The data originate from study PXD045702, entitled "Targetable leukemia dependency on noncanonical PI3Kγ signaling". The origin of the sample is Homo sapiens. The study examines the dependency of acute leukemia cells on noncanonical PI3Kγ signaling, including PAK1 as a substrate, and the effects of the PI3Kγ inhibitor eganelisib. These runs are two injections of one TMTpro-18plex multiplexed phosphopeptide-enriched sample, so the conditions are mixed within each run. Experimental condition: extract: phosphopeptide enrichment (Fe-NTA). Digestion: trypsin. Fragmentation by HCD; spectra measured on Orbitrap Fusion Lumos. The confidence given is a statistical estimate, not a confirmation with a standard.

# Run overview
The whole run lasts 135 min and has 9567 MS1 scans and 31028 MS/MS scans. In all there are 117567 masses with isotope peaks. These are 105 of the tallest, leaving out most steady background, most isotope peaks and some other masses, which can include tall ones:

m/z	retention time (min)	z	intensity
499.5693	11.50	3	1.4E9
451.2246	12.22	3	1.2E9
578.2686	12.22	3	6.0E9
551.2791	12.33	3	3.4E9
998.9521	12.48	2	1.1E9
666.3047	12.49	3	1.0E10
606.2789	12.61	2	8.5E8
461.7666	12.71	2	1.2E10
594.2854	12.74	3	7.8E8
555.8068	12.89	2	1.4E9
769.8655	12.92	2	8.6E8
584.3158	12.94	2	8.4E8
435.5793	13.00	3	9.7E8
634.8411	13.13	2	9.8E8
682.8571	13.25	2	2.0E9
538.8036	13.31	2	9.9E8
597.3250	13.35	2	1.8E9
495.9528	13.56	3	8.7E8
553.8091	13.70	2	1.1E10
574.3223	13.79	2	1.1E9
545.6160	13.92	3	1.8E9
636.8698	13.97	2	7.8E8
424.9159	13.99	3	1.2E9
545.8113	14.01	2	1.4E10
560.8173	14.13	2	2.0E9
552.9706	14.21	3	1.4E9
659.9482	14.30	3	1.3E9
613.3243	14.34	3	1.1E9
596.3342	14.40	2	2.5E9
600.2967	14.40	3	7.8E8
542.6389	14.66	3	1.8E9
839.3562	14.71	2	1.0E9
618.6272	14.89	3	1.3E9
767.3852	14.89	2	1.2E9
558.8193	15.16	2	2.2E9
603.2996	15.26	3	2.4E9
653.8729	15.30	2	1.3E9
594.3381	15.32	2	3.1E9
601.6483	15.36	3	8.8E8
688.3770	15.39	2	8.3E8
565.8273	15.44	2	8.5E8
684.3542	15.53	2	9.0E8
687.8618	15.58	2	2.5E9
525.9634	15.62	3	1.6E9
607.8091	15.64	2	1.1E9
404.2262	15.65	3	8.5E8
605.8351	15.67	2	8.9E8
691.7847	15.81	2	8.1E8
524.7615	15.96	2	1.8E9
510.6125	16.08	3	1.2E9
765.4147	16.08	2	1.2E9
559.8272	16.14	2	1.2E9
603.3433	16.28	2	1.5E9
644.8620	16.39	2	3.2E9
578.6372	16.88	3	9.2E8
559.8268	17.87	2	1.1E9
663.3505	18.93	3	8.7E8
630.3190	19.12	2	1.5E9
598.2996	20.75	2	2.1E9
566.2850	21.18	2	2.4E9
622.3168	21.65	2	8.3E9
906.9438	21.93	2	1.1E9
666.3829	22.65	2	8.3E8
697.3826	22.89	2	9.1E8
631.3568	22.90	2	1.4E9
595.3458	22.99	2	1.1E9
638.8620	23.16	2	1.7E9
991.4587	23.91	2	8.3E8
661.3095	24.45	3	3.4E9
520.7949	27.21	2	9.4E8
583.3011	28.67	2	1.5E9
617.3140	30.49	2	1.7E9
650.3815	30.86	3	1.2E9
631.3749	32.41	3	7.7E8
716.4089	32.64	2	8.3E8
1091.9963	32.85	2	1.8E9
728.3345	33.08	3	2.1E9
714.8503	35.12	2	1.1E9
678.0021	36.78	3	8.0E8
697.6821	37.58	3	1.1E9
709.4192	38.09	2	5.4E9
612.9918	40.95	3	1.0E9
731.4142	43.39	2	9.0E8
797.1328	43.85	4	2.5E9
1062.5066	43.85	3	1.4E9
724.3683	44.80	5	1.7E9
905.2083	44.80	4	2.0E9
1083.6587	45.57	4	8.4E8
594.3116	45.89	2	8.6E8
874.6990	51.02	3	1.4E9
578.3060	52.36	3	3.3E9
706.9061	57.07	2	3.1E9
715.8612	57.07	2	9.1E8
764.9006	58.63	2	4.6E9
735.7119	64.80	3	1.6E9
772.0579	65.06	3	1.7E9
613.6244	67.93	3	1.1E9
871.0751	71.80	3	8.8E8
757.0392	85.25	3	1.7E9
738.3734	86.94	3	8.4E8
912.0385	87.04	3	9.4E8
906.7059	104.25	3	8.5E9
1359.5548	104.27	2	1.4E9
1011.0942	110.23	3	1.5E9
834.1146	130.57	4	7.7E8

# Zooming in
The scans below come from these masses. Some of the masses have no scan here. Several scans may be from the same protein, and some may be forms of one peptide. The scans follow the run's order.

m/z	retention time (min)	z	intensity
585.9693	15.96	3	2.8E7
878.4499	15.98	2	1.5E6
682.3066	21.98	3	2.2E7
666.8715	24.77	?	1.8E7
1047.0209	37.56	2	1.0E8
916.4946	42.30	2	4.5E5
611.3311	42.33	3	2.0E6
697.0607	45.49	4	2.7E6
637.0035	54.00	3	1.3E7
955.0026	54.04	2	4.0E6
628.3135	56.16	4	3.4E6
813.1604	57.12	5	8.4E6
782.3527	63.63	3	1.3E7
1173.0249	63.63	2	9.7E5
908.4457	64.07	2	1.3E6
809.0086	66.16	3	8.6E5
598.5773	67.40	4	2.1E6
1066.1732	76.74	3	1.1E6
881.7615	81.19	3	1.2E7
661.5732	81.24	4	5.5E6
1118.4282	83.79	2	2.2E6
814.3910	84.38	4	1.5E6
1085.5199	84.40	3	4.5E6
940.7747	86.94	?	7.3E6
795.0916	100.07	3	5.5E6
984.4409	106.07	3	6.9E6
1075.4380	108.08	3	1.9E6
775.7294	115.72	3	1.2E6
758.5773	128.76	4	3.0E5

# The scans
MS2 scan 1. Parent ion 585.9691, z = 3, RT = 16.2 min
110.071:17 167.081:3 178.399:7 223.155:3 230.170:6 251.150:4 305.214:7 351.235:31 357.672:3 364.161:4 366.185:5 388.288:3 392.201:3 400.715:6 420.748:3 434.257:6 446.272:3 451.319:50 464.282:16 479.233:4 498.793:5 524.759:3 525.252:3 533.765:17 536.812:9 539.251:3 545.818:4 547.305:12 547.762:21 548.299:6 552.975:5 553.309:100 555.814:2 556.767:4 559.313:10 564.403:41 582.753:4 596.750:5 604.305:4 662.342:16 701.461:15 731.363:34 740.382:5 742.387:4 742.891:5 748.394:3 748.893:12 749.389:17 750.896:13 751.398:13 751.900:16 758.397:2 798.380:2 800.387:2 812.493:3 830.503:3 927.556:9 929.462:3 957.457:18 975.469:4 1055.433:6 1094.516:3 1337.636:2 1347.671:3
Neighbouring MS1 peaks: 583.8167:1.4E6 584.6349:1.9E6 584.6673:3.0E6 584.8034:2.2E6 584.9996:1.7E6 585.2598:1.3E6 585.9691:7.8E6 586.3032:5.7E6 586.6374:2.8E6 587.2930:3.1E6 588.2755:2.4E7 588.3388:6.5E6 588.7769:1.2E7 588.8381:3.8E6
Best hit: (tmtpro)-ENNS(ph)PEHLK(tmtpro) - almost certain
Peak assignments: 110.07 is immonium H | 223.16 is HL-CO internal | 251.15 is HL internal | 305.21 is whole tag | 351.24 is y3(2+) | 364.16 is PEH internal | 434.26 is b1 | 451.32 is y1 | 464.28 is y5(2+) | 498.79 is y6-H3PO4(2+) | 547.76 is b7-H3PO4(2+) | 548.30 is b2 | 553.31 is parent-H3PO4(3+) | 555.81 is y7-H3PO4(2+) | 564.40 is y2 | 596.75 is b7(2+) | 604.31 is b8-H3PO4(2+) | 662.34 is b3 | 701.46 is y3 | 731.36 is b4-H3PO4 | 812.49 is y4-H2O | 830.50 is y4 | 927.56 is y5 | 957.46 is b6-H3PO4 | 1055.43 is b6 | 1094.52 is b7-H3PO4

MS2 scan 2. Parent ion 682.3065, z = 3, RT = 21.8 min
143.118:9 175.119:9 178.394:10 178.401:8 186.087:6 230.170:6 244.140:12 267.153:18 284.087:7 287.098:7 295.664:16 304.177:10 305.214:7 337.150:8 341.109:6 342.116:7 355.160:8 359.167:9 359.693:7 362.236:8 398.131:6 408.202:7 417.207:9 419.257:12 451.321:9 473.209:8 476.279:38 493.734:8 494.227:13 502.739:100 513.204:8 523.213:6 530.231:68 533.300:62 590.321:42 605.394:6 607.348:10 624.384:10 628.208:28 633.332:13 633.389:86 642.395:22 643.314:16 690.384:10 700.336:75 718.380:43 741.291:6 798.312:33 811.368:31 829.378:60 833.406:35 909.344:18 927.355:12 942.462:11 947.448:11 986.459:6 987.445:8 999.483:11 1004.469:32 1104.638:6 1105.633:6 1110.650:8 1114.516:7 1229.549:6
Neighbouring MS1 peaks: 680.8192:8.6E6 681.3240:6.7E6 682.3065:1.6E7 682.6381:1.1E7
Best hit: (tmtpro)-GGGGGQDNGLEGLGNDS(ph)R with an M+1 precursor - almost certain
Peak assignments: 175.12 is y1 | 186.09 is GQ internal | 244.14 is y2-H3PO4 | 287.10 is DNG internal | 305.21 is whole tag | 342.12 is y2 | 359.17 is y3-H3PO4 | 362.24 is b1 | 419.26 is b2 | 473.21 is y4-H3PO4 | 476.28 is b3 | 530.23 is y5-H3PO4 | 533.30 is b4 | 590.32 is b5 | 628.21 is y5 | 643.31 is y6-H3PO4 | 690.38 is a6 | 700.34 is y7-H3PO4 | 718.38 is b6 | 741.29 is y6 | 798.31 is y7 | 829.38 is y8-H3PO4 | 833.41 is b7 | 909.34 is y8-H2O | 927.36 is y8 | 942.46 is y9-H3PO4 | 947.45 is b8 | 986.46 is b9-H2O | 987.45 is b9-NH3 | 999.48 is y10-H3PO4 | 1004.47 is b9

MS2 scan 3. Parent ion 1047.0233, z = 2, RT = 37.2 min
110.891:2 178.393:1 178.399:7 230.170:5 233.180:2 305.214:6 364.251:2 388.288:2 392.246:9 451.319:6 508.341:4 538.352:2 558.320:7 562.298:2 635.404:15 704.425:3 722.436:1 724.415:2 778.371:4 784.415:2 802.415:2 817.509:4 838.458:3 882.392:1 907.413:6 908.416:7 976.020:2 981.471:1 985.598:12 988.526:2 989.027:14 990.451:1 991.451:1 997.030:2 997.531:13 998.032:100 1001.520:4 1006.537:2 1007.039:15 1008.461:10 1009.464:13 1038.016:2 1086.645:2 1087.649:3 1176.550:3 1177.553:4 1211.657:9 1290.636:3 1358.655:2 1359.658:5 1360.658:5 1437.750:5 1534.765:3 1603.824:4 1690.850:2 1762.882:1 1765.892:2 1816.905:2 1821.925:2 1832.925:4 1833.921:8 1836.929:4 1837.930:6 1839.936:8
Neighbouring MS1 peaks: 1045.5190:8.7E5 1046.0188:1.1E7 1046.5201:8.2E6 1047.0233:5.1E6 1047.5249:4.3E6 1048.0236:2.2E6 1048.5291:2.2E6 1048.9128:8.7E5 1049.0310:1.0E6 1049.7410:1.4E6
Best hit: (tmtpro)-SPS(ph)PEPIYNSEGK(tmtpro) - almost certain
Peak assignments: 305.21 is whole tag | 364.25 is a1 | 392.25 is b1 | 451.32 is y1 | 508.34 is y2 | 558.32 is b3-H3PO4 | 724.42 is y4 | 784.42 is b5-H3PO4 | 802.42 is y12-H3PO4(2+) | 838.46 is y5 | 882.39 is b5 | 998.03 is parent-H3PO4(2+) | 1001.52 is y6 | 1038.02 is parent-H2O(2+) | 1211.66 is y8 | 1437.75 is y10 | 1603.82 is y12-H3PO4

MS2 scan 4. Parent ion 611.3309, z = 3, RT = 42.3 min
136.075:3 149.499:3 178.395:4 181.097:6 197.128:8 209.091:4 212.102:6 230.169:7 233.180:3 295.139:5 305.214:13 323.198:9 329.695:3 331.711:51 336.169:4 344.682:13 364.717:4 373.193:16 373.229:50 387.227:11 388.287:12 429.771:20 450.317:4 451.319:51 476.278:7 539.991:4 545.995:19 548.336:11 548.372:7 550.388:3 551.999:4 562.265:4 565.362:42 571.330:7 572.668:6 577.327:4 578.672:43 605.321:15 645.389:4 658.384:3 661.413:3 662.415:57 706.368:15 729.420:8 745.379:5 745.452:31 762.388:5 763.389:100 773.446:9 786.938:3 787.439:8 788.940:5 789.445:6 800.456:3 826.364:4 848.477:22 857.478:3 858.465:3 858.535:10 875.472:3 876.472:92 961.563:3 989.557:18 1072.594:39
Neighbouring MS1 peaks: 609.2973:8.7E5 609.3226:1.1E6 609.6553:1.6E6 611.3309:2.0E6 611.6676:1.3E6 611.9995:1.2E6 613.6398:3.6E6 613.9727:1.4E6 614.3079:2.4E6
Best hit: (tmtpro)-GNETGLIT(ph)PNK(tmtpro) - almost certain
Peak assignments: 212.10 is PN internal | 305.21 is whole tag | 323.20 is y3-NH3(2+) | 331.71 is y3(2+) | 373.23 is y4-H3PO4(2+) | 429.77 is y5-H3PO4(2+) | 451.32 is y1 | 476.28 is b2 | 548.34 is y2-NH3 | 565.36 is y2 | 577.33 is a3 | 578.67 is parent-H3PO4(3+) | 605.32 is b3 | 645.39 is y3-NH3 | 662.42 is y3 | 706.37 is b4 | 745.38 is b5-H2O | 745.45 is y4-H3PO4 | 763.39 is b5 | 848.48 is a6 | 858.47 is b6-H2O | 858.54 is y5-H3PO4 | 876.47 is b6 | 961.56 is a7 | 989.56 is b7 | 1072.59 is b8-H3PO4

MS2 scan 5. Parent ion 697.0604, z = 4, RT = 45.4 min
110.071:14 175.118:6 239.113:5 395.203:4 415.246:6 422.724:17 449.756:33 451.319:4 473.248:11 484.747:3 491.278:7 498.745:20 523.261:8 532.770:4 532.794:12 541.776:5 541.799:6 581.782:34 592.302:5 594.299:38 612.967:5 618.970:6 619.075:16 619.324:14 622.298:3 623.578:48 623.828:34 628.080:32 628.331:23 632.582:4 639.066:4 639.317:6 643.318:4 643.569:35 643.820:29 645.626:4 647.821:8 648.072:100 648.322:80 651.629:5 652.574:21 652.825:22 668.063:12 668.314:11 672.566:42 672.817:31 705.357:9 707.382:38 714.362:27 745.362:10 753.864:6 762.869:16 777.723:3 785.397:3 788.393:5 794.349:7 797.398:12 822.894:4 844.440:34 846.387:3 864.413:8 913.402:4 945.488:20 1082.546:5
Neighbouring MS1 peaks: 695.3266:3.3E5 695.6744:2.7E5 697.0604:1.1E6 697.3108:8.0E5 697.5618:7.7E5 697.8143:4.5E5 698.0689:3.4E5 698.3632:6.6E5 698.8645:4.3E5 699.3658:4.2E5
Best hit: (tmtpro)-GELS(ph)RS(ph)PS(ph)PFTHTHLAQGYR - highly likely
Peak assignments: 110.07 is immonium H | 175.12 is y1 | 395.20 is y3 | 415.25 is b5-H3PO4(2+) | 422.72 is y7(2+) | 473.25 is y8(2+) | 491.28 is b2 | 498.75 is b6-H3PO4(2+) | 523.26 is y4 | 532.77 is y9-H2O(2+) | 541.78 is y9(2+) | 592.30 is y10(2+) | 594.30 is y5 | 672.57 is parent-H3PO4(4+) | 672.82 is parent-H3PO4(4+) 13C | 705.36 is y12-H2O(2+) | 707.38 is y6 | 714.36 is y12(2+) | 797.40 is y14-H3PO4(2+) | 844.44 is y7 | 846.39 is y14(2+) | 945.49 is y8 | 1082.55 is y9

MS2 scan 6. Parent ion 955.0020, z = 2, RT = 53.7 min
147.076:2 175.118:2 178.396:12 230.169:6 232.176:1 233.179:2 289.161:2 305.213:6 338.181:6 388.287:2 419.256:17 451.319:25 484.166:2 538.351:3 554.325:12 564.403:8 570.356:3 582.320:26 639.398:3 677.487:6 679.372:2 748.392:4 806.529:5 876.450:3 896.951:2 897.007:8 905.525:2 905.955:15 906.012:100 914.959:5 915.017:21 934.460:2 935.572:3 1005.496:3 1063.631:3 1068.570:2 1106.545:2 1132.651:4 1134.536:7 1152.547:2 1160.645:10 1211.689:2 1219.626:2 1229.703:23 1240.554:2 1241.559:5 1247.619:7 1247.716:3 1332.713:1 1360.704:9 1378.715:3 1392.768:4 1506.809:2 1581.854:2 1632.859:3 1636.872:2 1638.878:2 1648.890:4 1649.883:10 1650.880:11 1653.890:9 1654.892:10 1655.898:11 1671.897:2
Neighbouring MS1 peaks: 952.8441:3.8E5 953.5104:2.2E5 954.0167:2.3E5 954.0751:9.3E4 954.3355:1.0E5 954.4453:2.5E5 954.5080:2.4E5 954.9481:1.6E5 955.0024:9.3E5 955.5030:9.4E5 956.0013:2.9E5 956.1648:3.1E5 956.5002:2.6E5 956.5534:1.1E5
Best hit: (tmtpro)-NYPS(ph)QEELIK(tmtpro) - almost certain
Peak assignments: 305.21 is whole tag | 419.26 is b1 | 451.32 is y1 | 554.33 is a2 | 564.40 is y2 | 582.32 is b2 | 677.49 is y3 | 679.37 is b3 | 748.39 is b4-H3PO4 | 806.53 is y4 | 876.45 is b5-H3PO4 | 906.01 is parent-H3PO4(2+) | 935.57 is y5 | 1005.50 is b6-H3PO4 | 1063.63 is y6 | 1132.65 is y7-H3PO4 | 1134.54 is b7-H3PO4 | 1229.70 is y8-H3PO4 | 1247.62 is b8-H3PO4 | 1360.70 is b9-H3PO4 | 1392.77 is y9-H3PO4

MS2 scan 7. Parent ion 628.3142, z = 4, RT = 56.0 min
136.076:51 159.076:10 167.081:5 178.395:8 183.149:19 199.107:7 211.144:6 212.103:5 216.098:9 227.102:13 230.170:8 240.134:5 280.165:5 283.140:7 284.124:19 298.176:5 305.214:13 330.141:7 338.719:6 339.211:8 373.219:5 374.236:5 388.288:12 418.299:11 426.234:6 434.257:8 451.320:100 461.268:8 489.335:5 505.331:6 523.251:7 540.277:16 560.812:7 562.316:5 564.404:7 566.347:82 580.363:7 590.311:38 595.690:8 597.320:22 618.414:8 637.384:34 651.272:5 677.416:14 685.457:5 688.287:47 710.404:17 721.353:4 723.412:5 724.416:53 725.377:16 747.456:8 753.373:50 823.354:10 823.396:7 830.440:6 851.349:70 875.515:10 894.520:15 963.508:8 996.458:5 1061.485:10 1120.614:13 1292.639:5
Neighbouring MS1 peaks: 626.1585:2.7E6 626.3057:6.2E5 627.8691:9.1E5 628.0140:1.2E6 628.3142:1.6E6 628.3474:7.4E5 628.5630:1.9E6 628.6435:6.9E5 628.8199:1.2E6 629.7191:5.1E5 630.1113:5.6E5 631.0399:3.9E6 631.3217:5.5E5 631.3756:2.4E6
Best hit: (tmtpro)-S(ph)SEYPISQNPEGLSADK(tmtpro) - about even; (tmtpro)-SS(ph)EYPISQNPEGLSADK(tmtpro) - less likely
The peaks do not settle the modification site.
Peak assignments, taking the likeliest candidate: 136.08 is immonium Y | 159.08 is SA internal | 183.15 is PI-CO internal | 199.11 is PE-CO internal | 211.14 is PI internal | 212.10 is NP internal | 216.10 is SQ internal | 227.10 is PE internal | 280.17 is PIS-H2O internal | 284.12 is PEG internal | 298.18 is PIS internal | 305.21 is whole tag | 330.14 is SQN internal | 426.23 is PISQ internal | 451.32 is y1 | 461.27 is b2-H3PO4 | 540.28 is PISQN internal | 560.81 is y8(2+) | 566.35 is y2 | 590.31 is b3-H3PO4 | 637.38 is y3 | 688.29 is b3 | 724.42 is y4 | 725.38 is y11(2+) | 753.37 is b4-H3PO4 | 823.35 is a4 | 830.44 is y13(2+) | 851.35 is b4 | 894.52 is y6 | 963.51 is b6-H3PO4 | 1061.49 is b6 | 1120.61 is y8 | 1292.64 is b9-H3PO4

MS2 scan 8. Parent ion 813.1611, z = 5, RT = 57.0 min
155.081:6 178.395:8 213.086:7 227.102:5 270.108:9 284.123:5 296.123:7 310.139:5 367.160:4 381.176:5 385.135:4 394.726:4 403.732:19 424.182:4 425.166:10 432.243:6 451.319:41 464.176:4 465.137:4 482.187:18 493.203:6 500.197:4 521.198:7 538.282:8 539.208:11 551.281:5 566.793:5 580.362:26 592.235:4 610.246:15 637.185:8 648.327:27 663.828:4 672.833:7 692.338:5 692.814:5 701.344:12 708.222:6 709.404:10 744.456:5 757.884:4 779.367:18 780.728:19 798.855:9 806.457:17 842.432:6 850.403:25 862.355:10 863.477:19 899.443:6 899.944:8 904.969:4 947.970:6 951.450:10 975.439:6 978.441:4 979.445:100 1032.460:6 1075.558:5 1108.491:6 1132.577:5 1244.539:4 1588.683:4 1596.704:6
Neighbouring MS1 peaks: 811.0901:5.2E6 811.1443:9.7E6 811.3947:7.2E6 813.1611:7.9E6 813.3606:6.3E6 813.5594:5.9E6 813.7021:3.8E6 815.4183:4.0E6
Best hit: (tmtpro)-GGGGDMAEPS(ph)EAGDAPPDDGPPGELGPDGPDGPEEK(tmtpro) - highly likely
Peak assignments: 155.08 is GP internal | 213.09 is PD internal | 227.10 is EP internal | 270.11 is DGP internal | 284.12 is DAP internal | 310.14 is PPD internal | 367.16 is DGPP internal | 381.18 is DAPP internal | 385.14 is PDDG internal | 394.73 is y4-H2O(2+) | 403.73 is y4(2+) | 425.17 is PPDD internal | 432.24 is y5(2+) | 451.32 is y1 | 465.14 is AEPS(ph) internal | 482.19 is PPDDG internal | 538.28 is y7(2+) | 539.21 is PDGPDG internal | 551.28 is PPGELG internal | 566.79 is y8(2+) | 580.36 is y2 | 637.19 is PS(ph)EAGD internal | 648.33 is b5 | 663.83 is y10-H2O(2+) | 672.83 is y10(2+) | 692.34 is y11-H2O(2+) | 701.34 is y11(2+) | 709.40 is y3 | 757.88 is y12(2+) | 779.37 is b6 | 806.46 is y4 | 850.40 is b7 | 863.48 is y5 | 899.44 is y15(2+) | 899.94 is y15(2+) 13C | 947.97 is y16(2+) | 951.45 is a8 | 979.45 is b8 | 1075.56 is y7 | 1132.58 is y8 | 1588.68 is b15-H3PO4

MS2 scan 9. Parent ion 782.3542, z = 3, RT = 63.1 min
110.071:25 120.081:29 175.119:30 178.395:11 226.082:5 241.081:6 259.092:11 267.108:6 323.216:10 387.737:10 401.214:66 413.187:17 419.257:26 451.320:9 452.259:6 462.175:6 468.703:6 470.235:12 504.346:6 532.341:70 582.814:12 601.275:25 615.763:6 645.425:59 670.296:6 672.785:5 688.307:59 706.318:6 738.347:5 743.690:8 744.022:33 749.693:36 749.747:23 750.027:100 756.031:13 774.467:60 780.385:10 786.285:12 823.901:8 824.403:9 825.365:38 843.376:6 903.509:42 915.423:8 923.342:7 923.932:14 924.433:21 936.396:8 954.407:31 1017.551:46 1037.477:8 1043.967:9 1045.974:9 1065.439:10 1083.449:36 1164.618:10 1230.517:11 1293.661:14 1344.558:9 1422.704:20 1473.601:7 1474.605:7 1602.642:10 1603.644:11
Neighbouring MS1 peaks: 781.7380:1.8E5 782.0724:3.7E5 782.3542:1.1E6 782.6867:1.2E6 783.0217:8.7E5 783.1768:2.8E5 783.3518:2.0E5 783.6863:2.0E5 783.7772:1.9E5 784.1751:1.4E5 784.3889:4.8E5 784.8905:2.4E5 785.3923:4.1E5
Best hit: (tmtpro)-NLLEENFEEHSMS(ph)PER - almost certain
Peak assignments: 110.07 is immonium H | 120.08 is immonium F | 175.12 is y1 | 241.08 is EE-H2O internal | 259.09 is EE internal | 267.11 is EH internal | 401.21 is y3 | 413.19 is y7-H3PO4(2+) | 419.26 is b1 | 462.18 is y7(2+) | 470.24 is y4-H3PO4 | 504.35 is a2 | 532.34 is b2 | 601.28 is y5-H3PO4 | 615.76 is y10-H3PO4(2+) | 645.43 is b3 | 672.79 is y11-H3PO4(2+) | 688.31 is y6-H3PO4 | 749.69 is parent-H3PO4(3+) | 774.47 is b4 | 780.39 is b10(2+) | 786.29 is y6 | 823.90 is b11(2+) | 824.40 is b11(2+) 13C | 825.37 is y7-H3PO4 | 903.51 is b5 | 923.34 is y7 | 923.93 is b13-H3PO4(2+) | 924.43 is b13-H3PO4(2+) 13C | 954.41 is y8-H3PO4 | 1017.55 is b6 | 1083.45 is y9-H3PO4 | 1164.62 is b7 | 1230.52 is y10-H3PO4 | 1293.66 is b8 | 1344.56 is y11-H3PO4 | 1422.70 is b9 | 1473.60 is y12-H3PO4 | 1474.61 is y12-H3PO4 13C | 1602.64 is y13-H3PO4 | 1603.64 is y13-H3PO4 13C

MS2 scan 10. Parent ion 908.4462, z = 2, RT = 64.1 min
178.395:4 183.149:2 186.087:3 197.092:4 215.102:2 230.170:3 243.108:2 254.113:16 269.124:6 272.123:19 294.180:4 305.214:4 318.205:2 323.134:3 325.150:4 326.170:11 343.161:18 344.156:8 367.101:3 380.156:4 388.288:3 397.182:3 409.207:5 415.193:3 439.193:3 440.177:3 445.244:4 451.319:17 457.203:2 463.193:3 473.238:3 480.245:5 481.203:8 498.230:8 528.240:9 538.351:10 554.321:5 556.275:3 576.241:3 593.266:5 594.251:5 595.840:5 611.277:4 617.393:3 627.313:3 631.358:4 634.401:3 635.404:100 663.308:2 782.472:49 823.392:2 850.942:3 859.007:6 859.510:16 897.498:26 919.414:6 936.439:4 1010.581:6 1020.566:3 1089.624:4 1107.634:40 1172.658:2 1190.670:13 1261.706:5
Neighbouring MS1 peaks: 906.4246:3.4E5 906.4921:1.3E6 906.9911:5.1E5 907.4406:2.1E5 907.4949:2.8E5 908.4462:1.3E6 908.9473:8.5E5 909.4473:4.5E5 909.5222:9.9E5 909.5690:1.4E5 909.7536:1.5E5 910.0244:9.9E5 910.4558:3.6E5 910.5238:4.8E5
Best hit: (ac)-ATGANAT(ph)PLDFPSK(tmtpro) - almost certain
Peak assignments: 186.09 is AN internal | 197.09 is b2-H2O | 215.10 is b2 | 243.11 is GAN internal | 254.11 is b3-H2O | 272.12 is b3 | 305.21 is whole tag | 325.15 is b4-H2O | 326.17 is PLD internal | 343.16 is b4 | 344.16 is TGAN internal | 367.10 is NAT(ph) internal | 439.19 is b5-H2O | 440.18 is b5-NH3 | 451.32 is y1 | 457.20 is b5 | 463.19 is AT(ph)PL internal | 473.24 is PLDF internal | 528.24 is b6 | 538.35 is y2 | 554.32 is y7(2+) | 595.84 is y8-H3PO4(2+) | 611.28 is b7-H3PO4 | 617.39 is y3-H2O | 631.36 is y9-H3PO4(2+) | 635.40 is y3 | 782.47 is y4 | 897.50 is y5 | 936.44 is b10-H3PO4 | 1010.58 is y6 | 1089.62 is y7-H2O | 1107.63 is y7 | 1190.67 is y8-H3PO4 | 1261.71 is y9-H3PO4

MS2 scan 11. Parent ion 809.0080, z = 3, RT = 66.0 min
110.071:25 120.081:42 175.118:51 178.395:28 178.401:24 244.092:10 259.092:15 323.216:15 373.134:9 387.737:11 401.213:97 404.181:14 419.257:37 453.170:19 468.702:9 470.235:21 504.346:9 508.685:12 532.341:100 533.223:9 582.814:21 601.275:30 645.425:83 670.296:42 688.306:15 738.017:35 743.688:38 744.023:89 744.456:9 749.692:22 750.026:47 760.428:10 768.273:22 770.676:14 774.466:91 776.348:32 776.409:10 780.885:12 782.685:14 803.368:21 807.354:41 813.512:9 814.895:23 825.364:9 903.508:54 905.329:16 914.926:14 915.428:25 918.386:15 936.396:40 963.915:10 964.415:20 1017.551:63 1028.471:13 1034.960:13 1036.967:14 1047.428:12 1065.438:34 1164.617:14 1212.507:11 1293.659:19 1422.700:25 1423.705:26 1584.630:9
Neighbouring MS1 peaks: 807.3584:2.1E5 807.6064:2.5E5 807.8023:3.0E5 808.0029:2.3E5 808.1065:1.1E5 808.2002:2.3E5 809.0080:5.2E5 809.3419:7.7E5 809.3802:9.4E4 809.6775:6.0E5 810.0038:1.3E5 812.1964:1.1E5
Against scan 9, this peptide measures about 79.96 Da heavier. The peaks in common include that scan's b4, b5, b6, b7, b8, b9, y1 and y3.
Best hit: (tmtpro)-NLLEENFEEHS(ph)MS(ph)PER - almost certain
Peak assignments: 110.07 is immonium H | 120.08 is immonium F | 175.12 is y1 | 244.09 is EN internal | 259.09 is EE internal | 373.13 is EEN internal | 401.21 is y3 | 419.26 is b1 | 453.17 is y7-H3PO4(2+) | 470.24 is y4-H3PO4 | 504.35 is a2 | 532.34 is b2 | 601.28 is y5-H3PO4 | 645.43 is b3 | 768.27 is y6-H3PO4 | 774.47 is b4 | 776.35 is parent-H3PO4(3+) | 814.90 is b11-H3PO4(2+) | 903.51 is b5 | 905.33 is y7-H3PO4 | 963.92 is b13-H3PO4(2+) | 964.42 is b13-H3PO4(2+) 13C | 1017.55 is b6 | 1164.62 is b7 | 1293.66 is b8 | 1422.70 is b9 | 1423.71 is b9 13C

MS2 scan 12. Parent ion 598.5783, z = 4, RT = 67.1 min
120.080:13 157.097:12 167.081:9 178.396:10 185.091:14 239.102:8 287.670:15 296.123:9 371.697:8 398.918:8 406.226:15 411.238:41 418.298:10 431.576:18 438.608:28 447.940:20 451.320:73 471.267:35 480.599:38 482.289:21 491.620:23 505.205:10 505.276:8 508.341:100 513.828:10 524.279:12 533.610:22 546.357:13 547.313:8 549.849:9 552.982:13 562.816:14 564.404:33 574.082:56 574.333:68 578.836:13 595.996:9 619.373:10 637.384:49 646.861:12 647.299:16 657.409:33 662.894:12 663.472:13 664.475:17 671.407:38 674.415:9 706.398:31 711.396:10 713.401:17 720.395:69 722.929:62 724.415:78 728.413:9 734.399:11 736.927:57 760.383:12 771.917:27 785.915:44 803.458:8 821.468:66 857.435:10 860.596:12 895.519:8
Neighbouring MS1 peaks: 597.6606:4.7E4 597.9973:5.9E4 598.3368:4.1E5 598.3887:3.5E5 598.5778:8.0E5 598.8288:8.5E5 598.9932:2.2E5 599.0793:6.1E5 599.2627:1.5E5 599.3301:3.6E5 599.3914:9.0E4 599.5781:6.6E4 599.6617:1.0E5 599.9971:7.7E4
Best hit: (tmtpro)-LRIS(ph)NRPAFMPSEGK(tmtpro) - about even; (tmtpro)-LRLS(ph)NRPAFMPSEGK(tmtpro) - about even
The I/L forms fit the peaks equally well.
Peak assignments, taking the likeliest candidate: 120.08 is immonium F | 157.10 is PS-CO internal | 167.08 is PS-H2O internal | 185.09 is PS internal | 411.24 is y5(2+) | 418.30 is b1 | 431.58 is b8(3+) | 451.32 is y1 | 480.60 is b9(3+) | 508.34 is y2 | 513.83 is b6-H3PO4(2+) | 524.28 is b10(3+) | 562.82 is b6(2+) | 574.08 is parent-H3PO4(4+) | 574.33 is parent-H3PO4(4+) 13C | 619.37 is y3-H2O | 637.38 is y3 | 646.86 is b8(2+) | 671.41 is b9-H3PO4(2+) | 706.40 is y4-H2O | 711.40 is b9-H2O(2+) | 720.40 is b9(2+) | 724.42 is y4 | 736.93 is b10-H3PO4(2+) | 785.92 is b10(2+) | 803.46 is y5-H2O | 821.47 is y5

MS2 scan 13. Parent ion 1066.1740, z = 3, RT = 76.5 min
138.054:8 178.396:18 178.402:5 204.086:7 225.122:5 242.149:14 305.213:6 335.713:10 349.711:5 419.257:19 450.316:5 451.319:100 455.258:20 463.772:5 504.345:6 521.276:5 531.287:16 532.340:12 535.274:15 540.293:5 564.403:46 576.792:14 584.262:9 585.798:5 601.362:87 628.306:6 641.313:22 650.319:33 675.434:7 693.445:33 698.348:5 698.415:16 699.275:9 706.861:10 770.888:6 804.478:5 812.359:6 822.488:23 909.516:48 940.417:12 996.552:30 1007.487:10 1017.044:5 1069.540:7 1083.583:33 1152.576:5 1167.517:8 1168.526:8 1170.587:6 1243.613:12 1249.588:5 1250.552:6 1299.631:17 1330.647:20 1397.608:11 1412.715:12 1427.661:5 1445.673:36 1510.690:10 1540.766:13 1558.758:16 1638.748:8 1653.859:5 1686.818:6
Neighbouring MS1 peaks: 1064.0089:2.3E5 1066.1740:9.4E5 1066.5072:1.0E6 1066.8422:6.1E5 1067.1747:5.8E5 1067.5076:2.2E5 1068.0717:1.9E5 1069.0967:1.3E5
Best hit: (tmtpro)-NLS(ph)PPNC(cam)TELQIDSC(cam)SSSEEIK(tmtpro) - almost certain
Peak assignments: 242.15 is LQ internal | 305.21 is whole tag | 419.26 is b1 | 451.32 is y1 | 455.26 is y5(2+) | 504.35 is a2 | 532.34 is b2 | 564.40 is y2 | 601.36 is b3-H3PO4 | 675.43 is y3-H2O | 693.45 is y3 | 698.42 is b4-H3PO4 | 699.28 is PPNC(cam)TE internal | 804.48 is y4-H2O | 822.49 is y4 | 909.52 is y5 | 996.55 is y6 | 1007.49 is b6 | 1069.54 is b7-H3PO4 | 1083.58 is y7 | 1167.52 is b7 | 1168.53 is b7 13C | 1170.59 is b8-H3PO4 | 1243.61 is y8 | 1249.59 is y19(2+) | 1250.55 is b8-H2O | 1299.63 is b9-H3PO4 | 1330.65 is y9 | 1397.61 is b9 | 1412.72 is b10-H3PO4 | 1427.66 is y10-H2O | 1445.67 is y10 | 1510.69 is b10 | 1540.77 is b11-H3PO4 | 1558.76 is y11 | 1638.75 is b11 | 1653.86 is b12-H3PO4 | 1686.82 is y12

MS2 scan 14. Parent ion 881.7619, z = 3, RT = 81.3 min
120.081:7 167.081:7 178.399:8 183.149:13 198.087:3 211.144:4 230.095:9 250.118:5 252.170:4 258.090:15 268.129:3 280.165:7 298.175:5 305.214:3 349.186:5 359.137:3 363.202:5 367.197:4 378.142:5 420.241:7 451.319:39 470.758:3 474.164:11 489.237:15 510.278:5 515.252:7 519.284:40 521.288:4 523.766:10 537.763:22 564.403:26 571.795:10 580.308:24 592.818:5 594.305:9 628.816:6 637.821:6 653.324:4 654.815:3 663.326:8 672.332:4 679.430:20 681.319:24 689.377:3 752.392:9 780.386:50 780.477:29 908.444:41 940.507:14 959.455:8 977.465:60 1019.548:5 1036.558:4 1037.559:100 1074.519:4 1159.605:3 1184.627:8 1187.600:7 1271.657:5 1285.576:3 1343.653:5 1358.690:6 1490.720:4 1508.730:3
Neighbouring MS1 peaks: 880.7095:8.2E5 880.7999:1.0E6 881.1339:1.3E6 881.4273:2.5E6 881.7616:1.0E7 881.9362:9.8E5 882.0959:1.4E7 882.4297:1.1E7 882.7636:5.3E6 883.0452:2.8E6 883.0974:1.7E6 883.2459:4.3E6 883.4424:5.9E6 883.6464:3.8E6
Best hit: (tmtpro)-DTC(cam)VQS(ph)PISSFPC(cam)TDLK(tmtpro) - almost certain
Peak assignments: 120.08 is immonium F | 183.15 is PI-CO internal | 211.14 is PI internal | 230.10 is PC(cam)-CO internal | 258.09 is PC(cam) internal | 280.17 is PIS-H2O internal | 298.18 is PIS internal | 305.21 is whole tag | 359.14 is PC(cam)T internal | 378.14 is S(ph)PI internal | 420.24 is b1 | 451.32 is y1 | 470.76 is y5(2+) | 474.16 is PC(cam)TD internal | 510.28 is y6-H2O(2+) | 519.28 is y6(2+) | 521.29 is b2 | 564.40 is y2 | 592.82 is y7(2+) | 653.32 is a3 | 679.43 is y3 | 681.32 is b3 | 752.39 is a4 | 780.39 is b4 | 780.48 is y4 | 908.44 is b5 | 940.51 is y5 | 977.47 is b6-H3PO4 | 1019.55 is y6-H2O | 1037.56 is y6 | 1074.52 is b7-H3PO4 | 1184.63 is y7 | 1187.60 is b8-H3PO4 | 1271.66 is y8 | 1285.58 is b8 | 1358.69 is y9 | 1508.73 is b11-H3PO4

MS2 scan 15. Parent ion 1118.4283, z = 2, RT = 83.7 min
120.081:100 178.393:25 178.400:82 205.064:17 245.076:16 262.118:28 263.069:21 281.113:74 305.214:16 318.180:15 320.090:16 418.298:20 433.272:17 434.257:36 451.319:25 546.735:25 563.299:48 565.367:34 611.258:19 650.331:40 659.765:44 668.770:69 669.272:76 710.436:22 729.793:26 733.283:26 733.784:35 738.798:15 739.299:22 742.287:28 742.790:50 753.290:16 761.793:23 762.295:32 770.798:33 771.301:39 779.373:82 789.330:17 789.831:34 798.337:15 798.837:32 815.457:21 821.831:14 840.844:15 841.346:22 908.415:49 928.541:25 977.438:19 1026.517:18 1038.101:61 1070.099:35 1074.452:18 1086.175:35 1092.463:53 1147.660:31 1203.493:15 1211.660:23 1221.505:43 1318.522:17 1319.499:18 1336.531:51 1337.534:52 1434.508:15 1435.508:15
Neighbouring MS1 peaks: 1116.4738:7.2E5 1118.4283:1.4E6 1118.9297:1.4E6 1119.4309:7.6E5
Best hit: (tmtpro)-EESEES(ph)DEDM(ox)GFGLFD - almost certain
Peak assignments: 120.08 is immonium F | 262.12 is GFG internal | 281.11 is y2 | 305.21 is whole tag | 318.18 is FGL internal | 320.09 is DM(ox)G internal | 434.26 is b1 | 563.30 is b2 | 650.33 is b3 | 779.37 is b4 | 908.42 is b5 | 977.44 is b6-H3PO4 | 1092.46 is b7-H3PO4 | 1221.51 is b8-H3PO4 | 1336.53 is b9-H3PO4 | 1337.53 is b9-H3PO4 13C | 1434.51 is b9 | 1435.51 is b9 13C

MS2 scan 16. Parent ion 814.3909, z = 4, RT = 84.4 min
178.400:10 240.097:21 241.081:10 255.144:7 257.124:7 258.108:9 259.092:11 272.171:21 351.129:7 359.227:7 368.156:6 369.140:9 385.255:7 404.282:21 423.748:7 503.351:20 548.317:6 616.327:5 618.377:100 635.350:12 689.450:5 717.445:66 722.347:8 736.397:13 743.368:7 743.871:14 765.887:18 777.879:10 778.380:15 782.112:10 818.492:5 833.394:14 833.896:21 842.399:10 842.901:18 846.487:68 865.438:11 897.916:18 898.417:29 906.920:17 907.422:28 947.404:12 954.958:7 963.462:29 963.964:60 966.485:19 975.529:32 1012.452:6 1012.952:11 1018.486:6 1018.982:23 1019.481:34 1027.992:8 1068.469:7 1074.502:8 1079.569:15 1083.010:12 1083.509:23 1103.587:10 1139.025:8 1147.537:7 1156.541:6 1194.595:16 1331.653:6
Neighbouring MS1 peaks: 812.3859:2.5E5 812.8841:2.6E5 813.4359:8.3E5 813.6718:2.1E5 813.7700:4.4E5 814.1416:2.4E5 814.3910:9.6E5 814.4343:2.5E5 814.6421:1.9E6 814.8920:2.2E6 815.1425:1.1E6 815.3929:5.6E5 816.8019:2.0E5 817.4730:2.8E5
Best hit: (tmtpro)-VVDVEEQQLEES(ph)GPHDLTETSYLPR - almost certain
Peak assignments: 240.10 is EQ-H2O internal | 241.08 is EE-H2O internal | 255.14 is y2-NH3 | 257.12 is QQ internal | 258.11 is EQ internal | 259.09 is EE internal | 272.17 is y2 | 385.26 is y3 | 404.28 is b1 | 503.35 is b2 | 548.32 is y4 | 618.38 is b3 | 635.35 is y5 | 689.45 is a4 | 717.45 is b4 | 736.40 is y6 | 743.37 is y13(2+) | 777.88 is y14-H3PO4(2+) | 778.38 is y14-H3PO4(2+) 13C | 818.49 is a5 | 842.40 is y15-H3PO4(2+) | 842.90 is y15-H3PO4(2+) 13C | 846.49 is b5 | 865.44 is y7 | 906.92 is y16-H3PO4(2+) | 907.42 is y16-H3PO4(2+) 13C | 947.40 is y16-NH3(2+) | 963.46 is y17-H3PO4(2+) | 963.96 is y17-H3PO4(2+) 13C | 966.49 is y8 | 975.53 is b6 | 1012.45 is y17(2+) | 1012.95 is y17(2+) 13C | 1079.57 is y9 | 1103.59 is b7 | 1194.60 is y10 | 1331.65 is y11

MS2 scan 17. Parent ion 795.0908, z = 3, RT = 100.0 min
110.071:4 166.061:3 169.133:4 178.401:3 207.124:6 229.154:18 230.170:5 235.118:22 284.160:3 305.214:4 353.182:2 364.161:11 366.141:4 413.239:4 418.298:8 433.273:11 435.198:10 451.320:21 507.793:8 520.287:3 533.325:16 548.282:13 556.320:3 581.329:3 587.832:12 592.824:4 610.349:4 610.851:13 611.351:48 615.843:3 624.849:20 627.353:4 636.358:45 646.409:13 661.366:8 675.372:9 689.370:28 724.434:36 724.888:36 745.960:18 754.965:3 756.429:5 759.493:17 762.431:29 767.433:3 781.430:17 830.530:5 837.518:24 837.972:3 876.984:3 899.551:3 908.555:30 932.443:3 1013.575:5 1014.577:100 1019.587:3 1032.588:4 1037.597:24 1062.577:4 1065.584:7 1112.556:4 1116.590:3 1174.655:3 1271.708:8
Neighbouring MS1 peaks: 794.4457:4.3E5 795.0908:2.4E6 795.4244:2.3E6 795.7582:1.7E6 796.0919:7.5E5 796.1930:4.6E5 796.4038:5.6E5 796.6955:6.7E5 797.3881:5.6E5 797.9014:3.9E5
Best hit: (tmtpro)-IDLLAS(ph)DPHEALIC(cam)K(tmtpro) - almost certain
Peak assignments: 110.07 is immonium H | 207.12 is PH-CO internal | 235.12 is PH internal | 305.21 is whole tag | 364.16 is PHE internal | 413.24 is DLLA internal | 418.30 is b1 | 435.20 is PHEA internal | 451.32 is y1 | 533.33 is b2 | 548.28 is PHEAL internal | 587.83 is y7(2+) | 611.35 is y2 | 624.85 is b9-H3PO4(2+) | 627.35 is y8-H2O(2+) | 636.36 is y8(2+) | 646.41 is b3 | 661.37 is PHEALI internal | 689.37 is b10-H3PO4(2+) | 724.43 is y3 | 724.89 is b11-H3PO4(2+) | 759.49 is b4 | 762.43 is parent-H3PO4(3+) | 781.43 is b12-H3PO4(2+) | 830.53 is b5 | 837.52 is y4 | 837.97 is b13-H3PO4(2+) | 876.98 is y13-H3PO4(2+) | 899.55 is b6-H3PO4 | 908.56 is y5 | 1014.58 is b7-H3PO4 | 1019.59 is y6-H2O | 1037.60 is y6 | 1112.56 is b7 | 1174.66 is y7 | 1271.71 is y8

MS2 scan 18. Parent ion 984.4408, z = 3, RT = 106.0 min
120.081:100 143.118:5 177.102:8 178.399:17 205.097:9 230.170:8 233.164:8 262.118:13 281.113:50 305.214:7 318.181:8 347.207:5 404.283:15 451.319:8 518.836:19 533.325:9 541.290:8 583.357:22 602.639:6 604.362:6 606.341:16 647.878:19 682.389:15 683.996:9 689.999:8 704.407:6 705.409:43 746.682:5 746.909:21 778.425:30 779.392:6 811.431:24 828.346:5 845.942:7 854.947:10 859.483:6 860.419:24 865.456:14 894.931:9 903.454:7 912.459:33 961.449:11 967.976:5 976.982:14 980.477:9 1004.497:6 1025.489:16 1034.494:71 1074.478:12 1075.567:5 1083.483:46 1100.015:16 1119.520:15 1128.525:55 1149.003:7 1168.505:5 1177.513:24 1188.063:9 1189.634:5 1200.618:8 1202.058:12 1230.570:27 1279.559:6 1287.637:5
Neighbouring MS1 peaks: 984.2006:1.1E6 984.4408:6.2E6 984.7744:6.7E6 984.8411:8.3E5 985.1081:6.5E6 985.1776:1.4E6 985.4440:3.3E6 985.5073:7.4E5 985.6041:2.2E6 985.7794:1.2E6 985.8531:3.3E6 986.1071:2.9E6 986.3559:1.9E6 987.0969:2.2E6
Best hit: (tmtpro)-VEAK(tmtpro)EES(ph)EESDEDMGFGLFD - almost certain
Peak assignments: 120.08 is immonium F | 177.10 is GF-CO internal | 205.10 is GF internal | 262.12 is GFG internal | 281.11 is y2 | 305.21 is whole tag | 318.18 is FGL internal | 404.28 is b1 | 518.84 is b4(2+) | 533.33 is b2 | 583.36 is b5(2+) | 604.36 is b3 | 647.88 is b6(2+) | 682.39 is b7-H3PO4(2+) | 746.91 is b8-H3PO4(2+) | 811.43 is b9-H3PO4(2+) | 854.95 is b10-H3PO4(2+) | 860.42 is b9(2+) | 894.93 is b10-H2O(2+) | 912.46 is b11-H3PO4(2+) | 961.45 is b11(2+) | 976.98 is b12-H3PO4(2+) | 1034.49 is b13-H3PO4(2+) | 1074.48 is b13-H2O(2+) | 1083.48 is b13(2+) | 1100.02 is b14-H3PO4(2+) | 1128.53 is b15-H3PO4(2+) | 1149.00 is b14(2+) | 1168.51 is b15-H2O(2+) | 1177.51 is b15(2+) | 1202.06 is b16-H3PO4(2+) | 1230.57 is b17-H3PO4(2+) | 1279.56 is b17(2+)

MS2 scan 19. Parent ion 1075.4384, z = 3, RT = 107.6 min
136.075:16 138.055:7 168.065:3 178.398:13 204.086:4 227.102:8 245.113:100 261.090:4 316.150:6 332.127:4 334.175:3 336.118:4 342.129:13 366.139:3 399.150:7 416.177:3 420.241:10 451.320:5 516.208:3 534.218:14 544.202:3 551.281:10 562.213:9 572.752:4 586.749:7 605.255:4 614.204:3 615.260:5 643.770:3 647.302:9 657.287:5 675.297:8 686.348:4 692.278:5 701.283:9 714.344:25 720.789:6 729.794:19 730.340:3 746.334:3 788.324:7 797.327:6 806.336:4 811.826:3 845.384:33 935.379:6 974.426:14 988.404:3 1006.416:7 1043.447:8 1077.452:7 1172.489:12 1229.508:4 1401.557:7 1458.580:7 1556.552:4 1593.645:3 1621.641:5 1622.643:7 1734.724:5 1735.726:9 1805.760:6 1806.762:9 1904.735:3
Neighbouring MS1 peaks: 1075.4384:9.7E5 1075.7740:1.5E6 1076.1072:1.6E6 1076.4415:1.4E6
Best hit: (tmtpro)-DMYMES(ph)EGGDGYLAPEN(deam)GYLMEAAPE - highly likely
Peak assignments: 136.08 is immonium Y | 227.10 is y2-H2O | 245.11 is y2 | 261.09 is ME internal | 316.15 is y3 | 332.13 is MEA internal | 334.18 is GYL internal | 336.12 is DGY internal | 342.13 is PEN(deam) internal | 399.15 is PEN(deam)G internal | 420.24 is b1 | 551.28 is b2 | 562.21 is PEN(deam)GY internal | 675.30 is PEN(deam)GYL internal | 686.35 is a3 | 714.34 is b3 | 845.38 is b4 | 974.43 is b5 | 1043.45 is b6-H3PO4 | 1077.45 is y10-H2O | 1172.49 is b7-H3PO4 | 1229.51 is b8-H3PO4 | 1401.56 is b10-H3PO4 | 1458.58 is b11-H3PO4 | 1556.55 is b11 | 1621.64 is b12-H3PO4 | 1622.64 is b12-H3PO4 13C | 1734.72 is b13-H3PO4 | 1735.73 is b13-H3PO4 13C | 1805.76 is b14-H3PO4 | 1806.76 is b14-H3PO4 13C

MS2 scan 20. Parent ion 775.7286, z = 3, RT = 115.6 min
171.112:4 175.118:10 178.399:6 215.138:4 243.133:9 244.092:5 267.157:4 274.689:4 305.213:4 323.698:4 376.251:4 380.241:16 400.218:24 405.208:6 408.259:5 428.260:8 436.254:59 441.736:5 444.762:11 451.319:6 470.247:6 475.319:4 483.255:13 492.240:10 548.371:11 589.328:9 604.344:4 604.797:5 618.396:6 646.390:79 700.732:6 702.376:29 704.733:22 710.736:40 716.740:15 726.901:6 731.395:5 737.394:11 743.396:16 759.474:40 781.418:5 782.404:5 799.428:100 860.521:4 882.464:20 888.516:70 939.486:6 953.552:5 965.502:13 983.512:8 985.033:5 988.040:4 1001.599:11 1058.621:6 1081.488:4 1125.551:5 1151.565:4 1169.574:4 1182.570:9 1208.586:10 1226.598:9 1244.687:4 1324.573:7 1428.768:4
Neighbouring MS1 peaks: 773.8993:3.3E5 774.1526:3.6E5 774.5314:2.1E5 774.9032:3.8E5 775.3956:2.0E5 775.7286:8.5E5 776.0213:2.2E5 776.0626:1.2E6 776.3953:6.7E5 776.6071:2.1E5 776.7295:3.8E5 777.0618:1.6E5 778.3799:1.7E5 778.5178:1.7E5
Best hit: (tmtpro)-MPLLELGGETT(ph)PPLSTER - almost certain
Peak assignments: 171.11 is LG internal | 175.12 is y1 | 215.14 is LE-CO internal | 243.13 is LE internal | 244.09 is GGE internal | 305.21 is whole tag | 400.22 is y7(2+) | 405.21 is y3 | 408.26 is a1 | 436.25 is b1 | 441.74 is y8-H3PO4(2+) | 492.24 is y4 | 618.40 is a3 | 646.39 is b3 | 702.38 is y6 | 759.47 is b4 | 781.42 is y7-H2O | 782.40 is y7-NH3 | 799.43 is y7 | 860.52 is a5 | 882.46 is y8-H3PO4 | 888.52 is b5 | 983.51 is y9-H3PO4 | 1001.60 is b6 | 1058.62 is b7 | 1081.49 is y9 | 1169.57 is y11-H3PO4 | 1226.60 is y12-H3PO4 | 1244.69 is b9 | 1324.57 is y12 | 1428.77 is b11-H3PO4

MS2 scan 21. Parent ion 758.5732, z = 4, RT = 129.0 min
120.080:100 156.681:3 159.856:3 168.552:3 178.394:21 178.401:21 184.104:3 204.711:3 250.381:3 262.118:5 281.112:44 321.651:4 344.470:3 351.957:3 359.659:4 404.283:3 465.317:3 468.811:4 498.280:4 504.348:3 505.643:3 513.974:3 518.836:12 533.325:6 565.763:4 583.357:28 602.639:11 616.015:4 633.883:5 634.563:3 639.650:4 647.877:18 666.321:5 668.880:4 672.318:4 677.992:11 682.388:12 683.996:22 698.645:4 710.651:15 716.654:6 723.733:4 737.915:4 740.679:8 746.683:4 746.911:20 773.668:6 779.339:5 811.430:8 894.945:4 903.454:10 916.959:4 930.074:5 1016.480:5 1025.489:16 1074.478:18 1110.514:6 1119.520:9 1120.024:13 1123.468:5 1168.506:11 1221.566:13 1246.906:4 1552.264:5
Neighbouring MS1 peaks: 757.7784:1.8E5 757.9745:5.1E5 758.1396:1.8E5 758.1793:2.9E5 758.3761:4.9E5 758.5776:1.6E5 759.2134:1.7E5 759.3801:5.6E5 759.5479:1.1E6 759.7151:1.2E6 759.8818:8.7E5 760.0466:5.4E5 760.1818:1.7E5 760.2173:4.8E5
Relative to scan 18, the neutral mass is about 79.96 Da heavier. Shared peaks include that scan's b1, b2, b4(2+), b5(2+), b6(2+) and y2. Moved by the same mass, divided by the ion's charge: that scan's b13(2+) to 1123.47.
Best hit: (tmtpro)-VEAK(tmtpro)EES(ph)EES(ph)DEDMGFGLFD - almost certain
Peak assignments: 120.08 is immonium F | 262.12 is GFG internal | 281.11 is y2 | 404.28 is b1 | 504.35 is AK(tmtpro) internal | 518.84 is b4(2+) | 533.33 is b2 | 583.36 is b5(2+) | 647.88 is b6(2+) | 682.39 is b7-H3PO4(2+) | 746.91 is b8-H3PO4(2+) | 811.43 is b9-H3PO4(2+) | 1074.48 is b13-H3PO4(2+) | 1123.47 is b13(2+) | 1168.51 is b15-H3PO4(2+)

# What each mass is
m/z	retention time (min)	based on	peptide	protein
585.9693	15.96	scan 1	(tmtpro)-ENNS(ph)PEHLK(tmtpro)	BRCA1
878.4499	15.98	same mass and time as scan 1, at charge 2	(tmtpro)-ENNS(ph)PEHLK(tmtpro)	BRCA1
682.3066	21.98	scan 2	(tmtpro)-GGGGGQDNGLEGLGNDS(ph)R with an M+1 precursor	SNRNP70
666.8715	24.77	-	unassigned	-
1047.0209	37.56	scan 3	(tmtpro)-SPS(ph)PEPIYNSEGK(tmtpro)	SF1
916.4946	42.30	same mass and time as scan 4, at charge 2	(tmtpro)-GNETGLIT(ph)PNK(tmtpro)	BRCA1
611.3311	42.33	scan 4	(tmtpro)-GNETGLIT(ph)PNK(tmtpro)	BRCA1
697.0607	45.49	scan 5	(tmtpro)-GELS(ph)RS(ph)PS(ph)PFTHTHLAQGYR	BRCA1
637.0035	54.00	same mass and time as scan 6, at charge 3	(tmtpro)-NYPS(ph)QEELIK(tmtpro)	BRCA1
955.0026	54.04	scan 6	(tmtpro)-NYPS(ph)QEELIK(tmtpro)	BRCA1
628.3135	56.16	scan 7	(tmtpro)-S(ph)SEYPISQNPEGLSADK(tmtpro) (site uncertain)	BRCA1
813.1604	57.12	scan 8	(tmtpro)-GGGGDMAEPS(ph)EAGDAPPDDGPPGELGPDGPDGPEEK(tmtpro)	SNRNP70
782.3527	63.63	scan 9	(tmtpro)-NLLEENFEEHSMS(ph)PER	BRCA1
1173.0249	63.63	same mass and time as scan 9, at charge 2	(tmtpro)-NLLEENFEEHSMS(ph)PER	BRCA1
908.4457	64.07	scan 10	(ac)-ATGANAT(ph)PLDFPSK(tmtpro)	SF1
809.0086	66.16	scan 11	(tmtpro)-NLLEENFEEHS(ph)MS(ph)PER	BRCA1
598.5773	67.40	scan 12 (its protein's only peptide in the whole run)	(tmtpro)-LRIS(ph)NRPAFMPSEGK(tmtpro) (I or L uncertain)	ACTN2 (or a close relative) (rests on one peptide)
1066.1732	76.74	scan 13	(tmtpro)-NLS(ph)PPNC(cam)TELQIDSC(cam)SSSEEIK(tmtpro)	BRCA1
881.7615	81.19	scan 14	(tmtpro)-DTC(cam)VQS(ph)PISSFPC(cam)TDLK(tmtpro)	CRYBG1
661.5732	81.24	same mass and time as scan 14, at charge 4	(tmtpro)-DTC(cam)VQS(ph)PISSFPC(cam)TDLK(tmtpro)	CRYBG1
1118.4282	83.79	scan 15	(tmtpro)-EESEES(ph)DEDM(ox)GFGLFD	RPLP0 (or a close relative)
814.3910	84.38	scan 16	(tmtpro)-VVDVEEQQLEES(ph)GPHDLTETSYLPR	BRCA1
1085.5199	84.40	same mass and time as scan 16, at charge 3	(tmtpro)-VVDVEEQQLEES(ph)GPHDLTETSYLPR	BRCA1
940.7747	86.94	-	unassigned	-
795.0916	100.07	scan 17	(tmtpro)-IDLLAS(ph)DPHEALIC(cam)K(tmtpro)	BRCA1
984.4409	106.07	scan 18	(tmtpro)-VEAK(tmtpro)EES(ph)EESDEDMGFGLFD	RPLP0 (or a close relative)
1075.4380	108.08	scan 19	(tmtpro)-DMYMES(ph)EGGDGYLAPEN(deam)GYLMEAAPE	SNRNP70
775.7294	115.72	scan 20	(tmtpro)-MPLLELGGETT(ph)PPLSTER	CRYBG1
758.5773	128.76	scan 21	(tmtpro)-VEAK(tmtpro)EES(ph)EES(ph)DEDMGFGLFD	RPLP0 (or a close relative)

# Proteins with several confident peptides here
- Scans 1, 4, 5, 6, 7, 9, 11, 13, 16 and 17: 9 peptides of Breast cancer type 1 susceptibility protein (BRCA1, P38398). These scans cover residues 111-119, 429-443, 630-651, 960-970, 997-1012, 1184-1203, 1460-1476 and 1521-1555 of its 1863 residues.
- Scans 2, 8 and 19: 3 peptides of U1 small nuclear ribonucleoprotein 70 kDa (SNRNP70, P08621). These scans cover residues 311-346 and 394-437 of its 437 residues.
- Scans 3 and 10: 2 peptides of Splicing factor 1 (SF1, Q15637). These scans cover residues 2-15 and 80-92 of its 639 residues.
- Scans 14 and 20: 2 peptides of Beta/gamma crystallin domain-containing protein 1 (CRYBG1, Q9Y4K1). These scans cover residues 887-903 and 923-940 of its 2131 residues.
- Scans 15, 18 and 21: 2 peptides of Large ribosomal subunit protein uL10 (RPLP0, P05388). These scans cover residues 298-317 of its 317 residues. Each could also come from a close relative.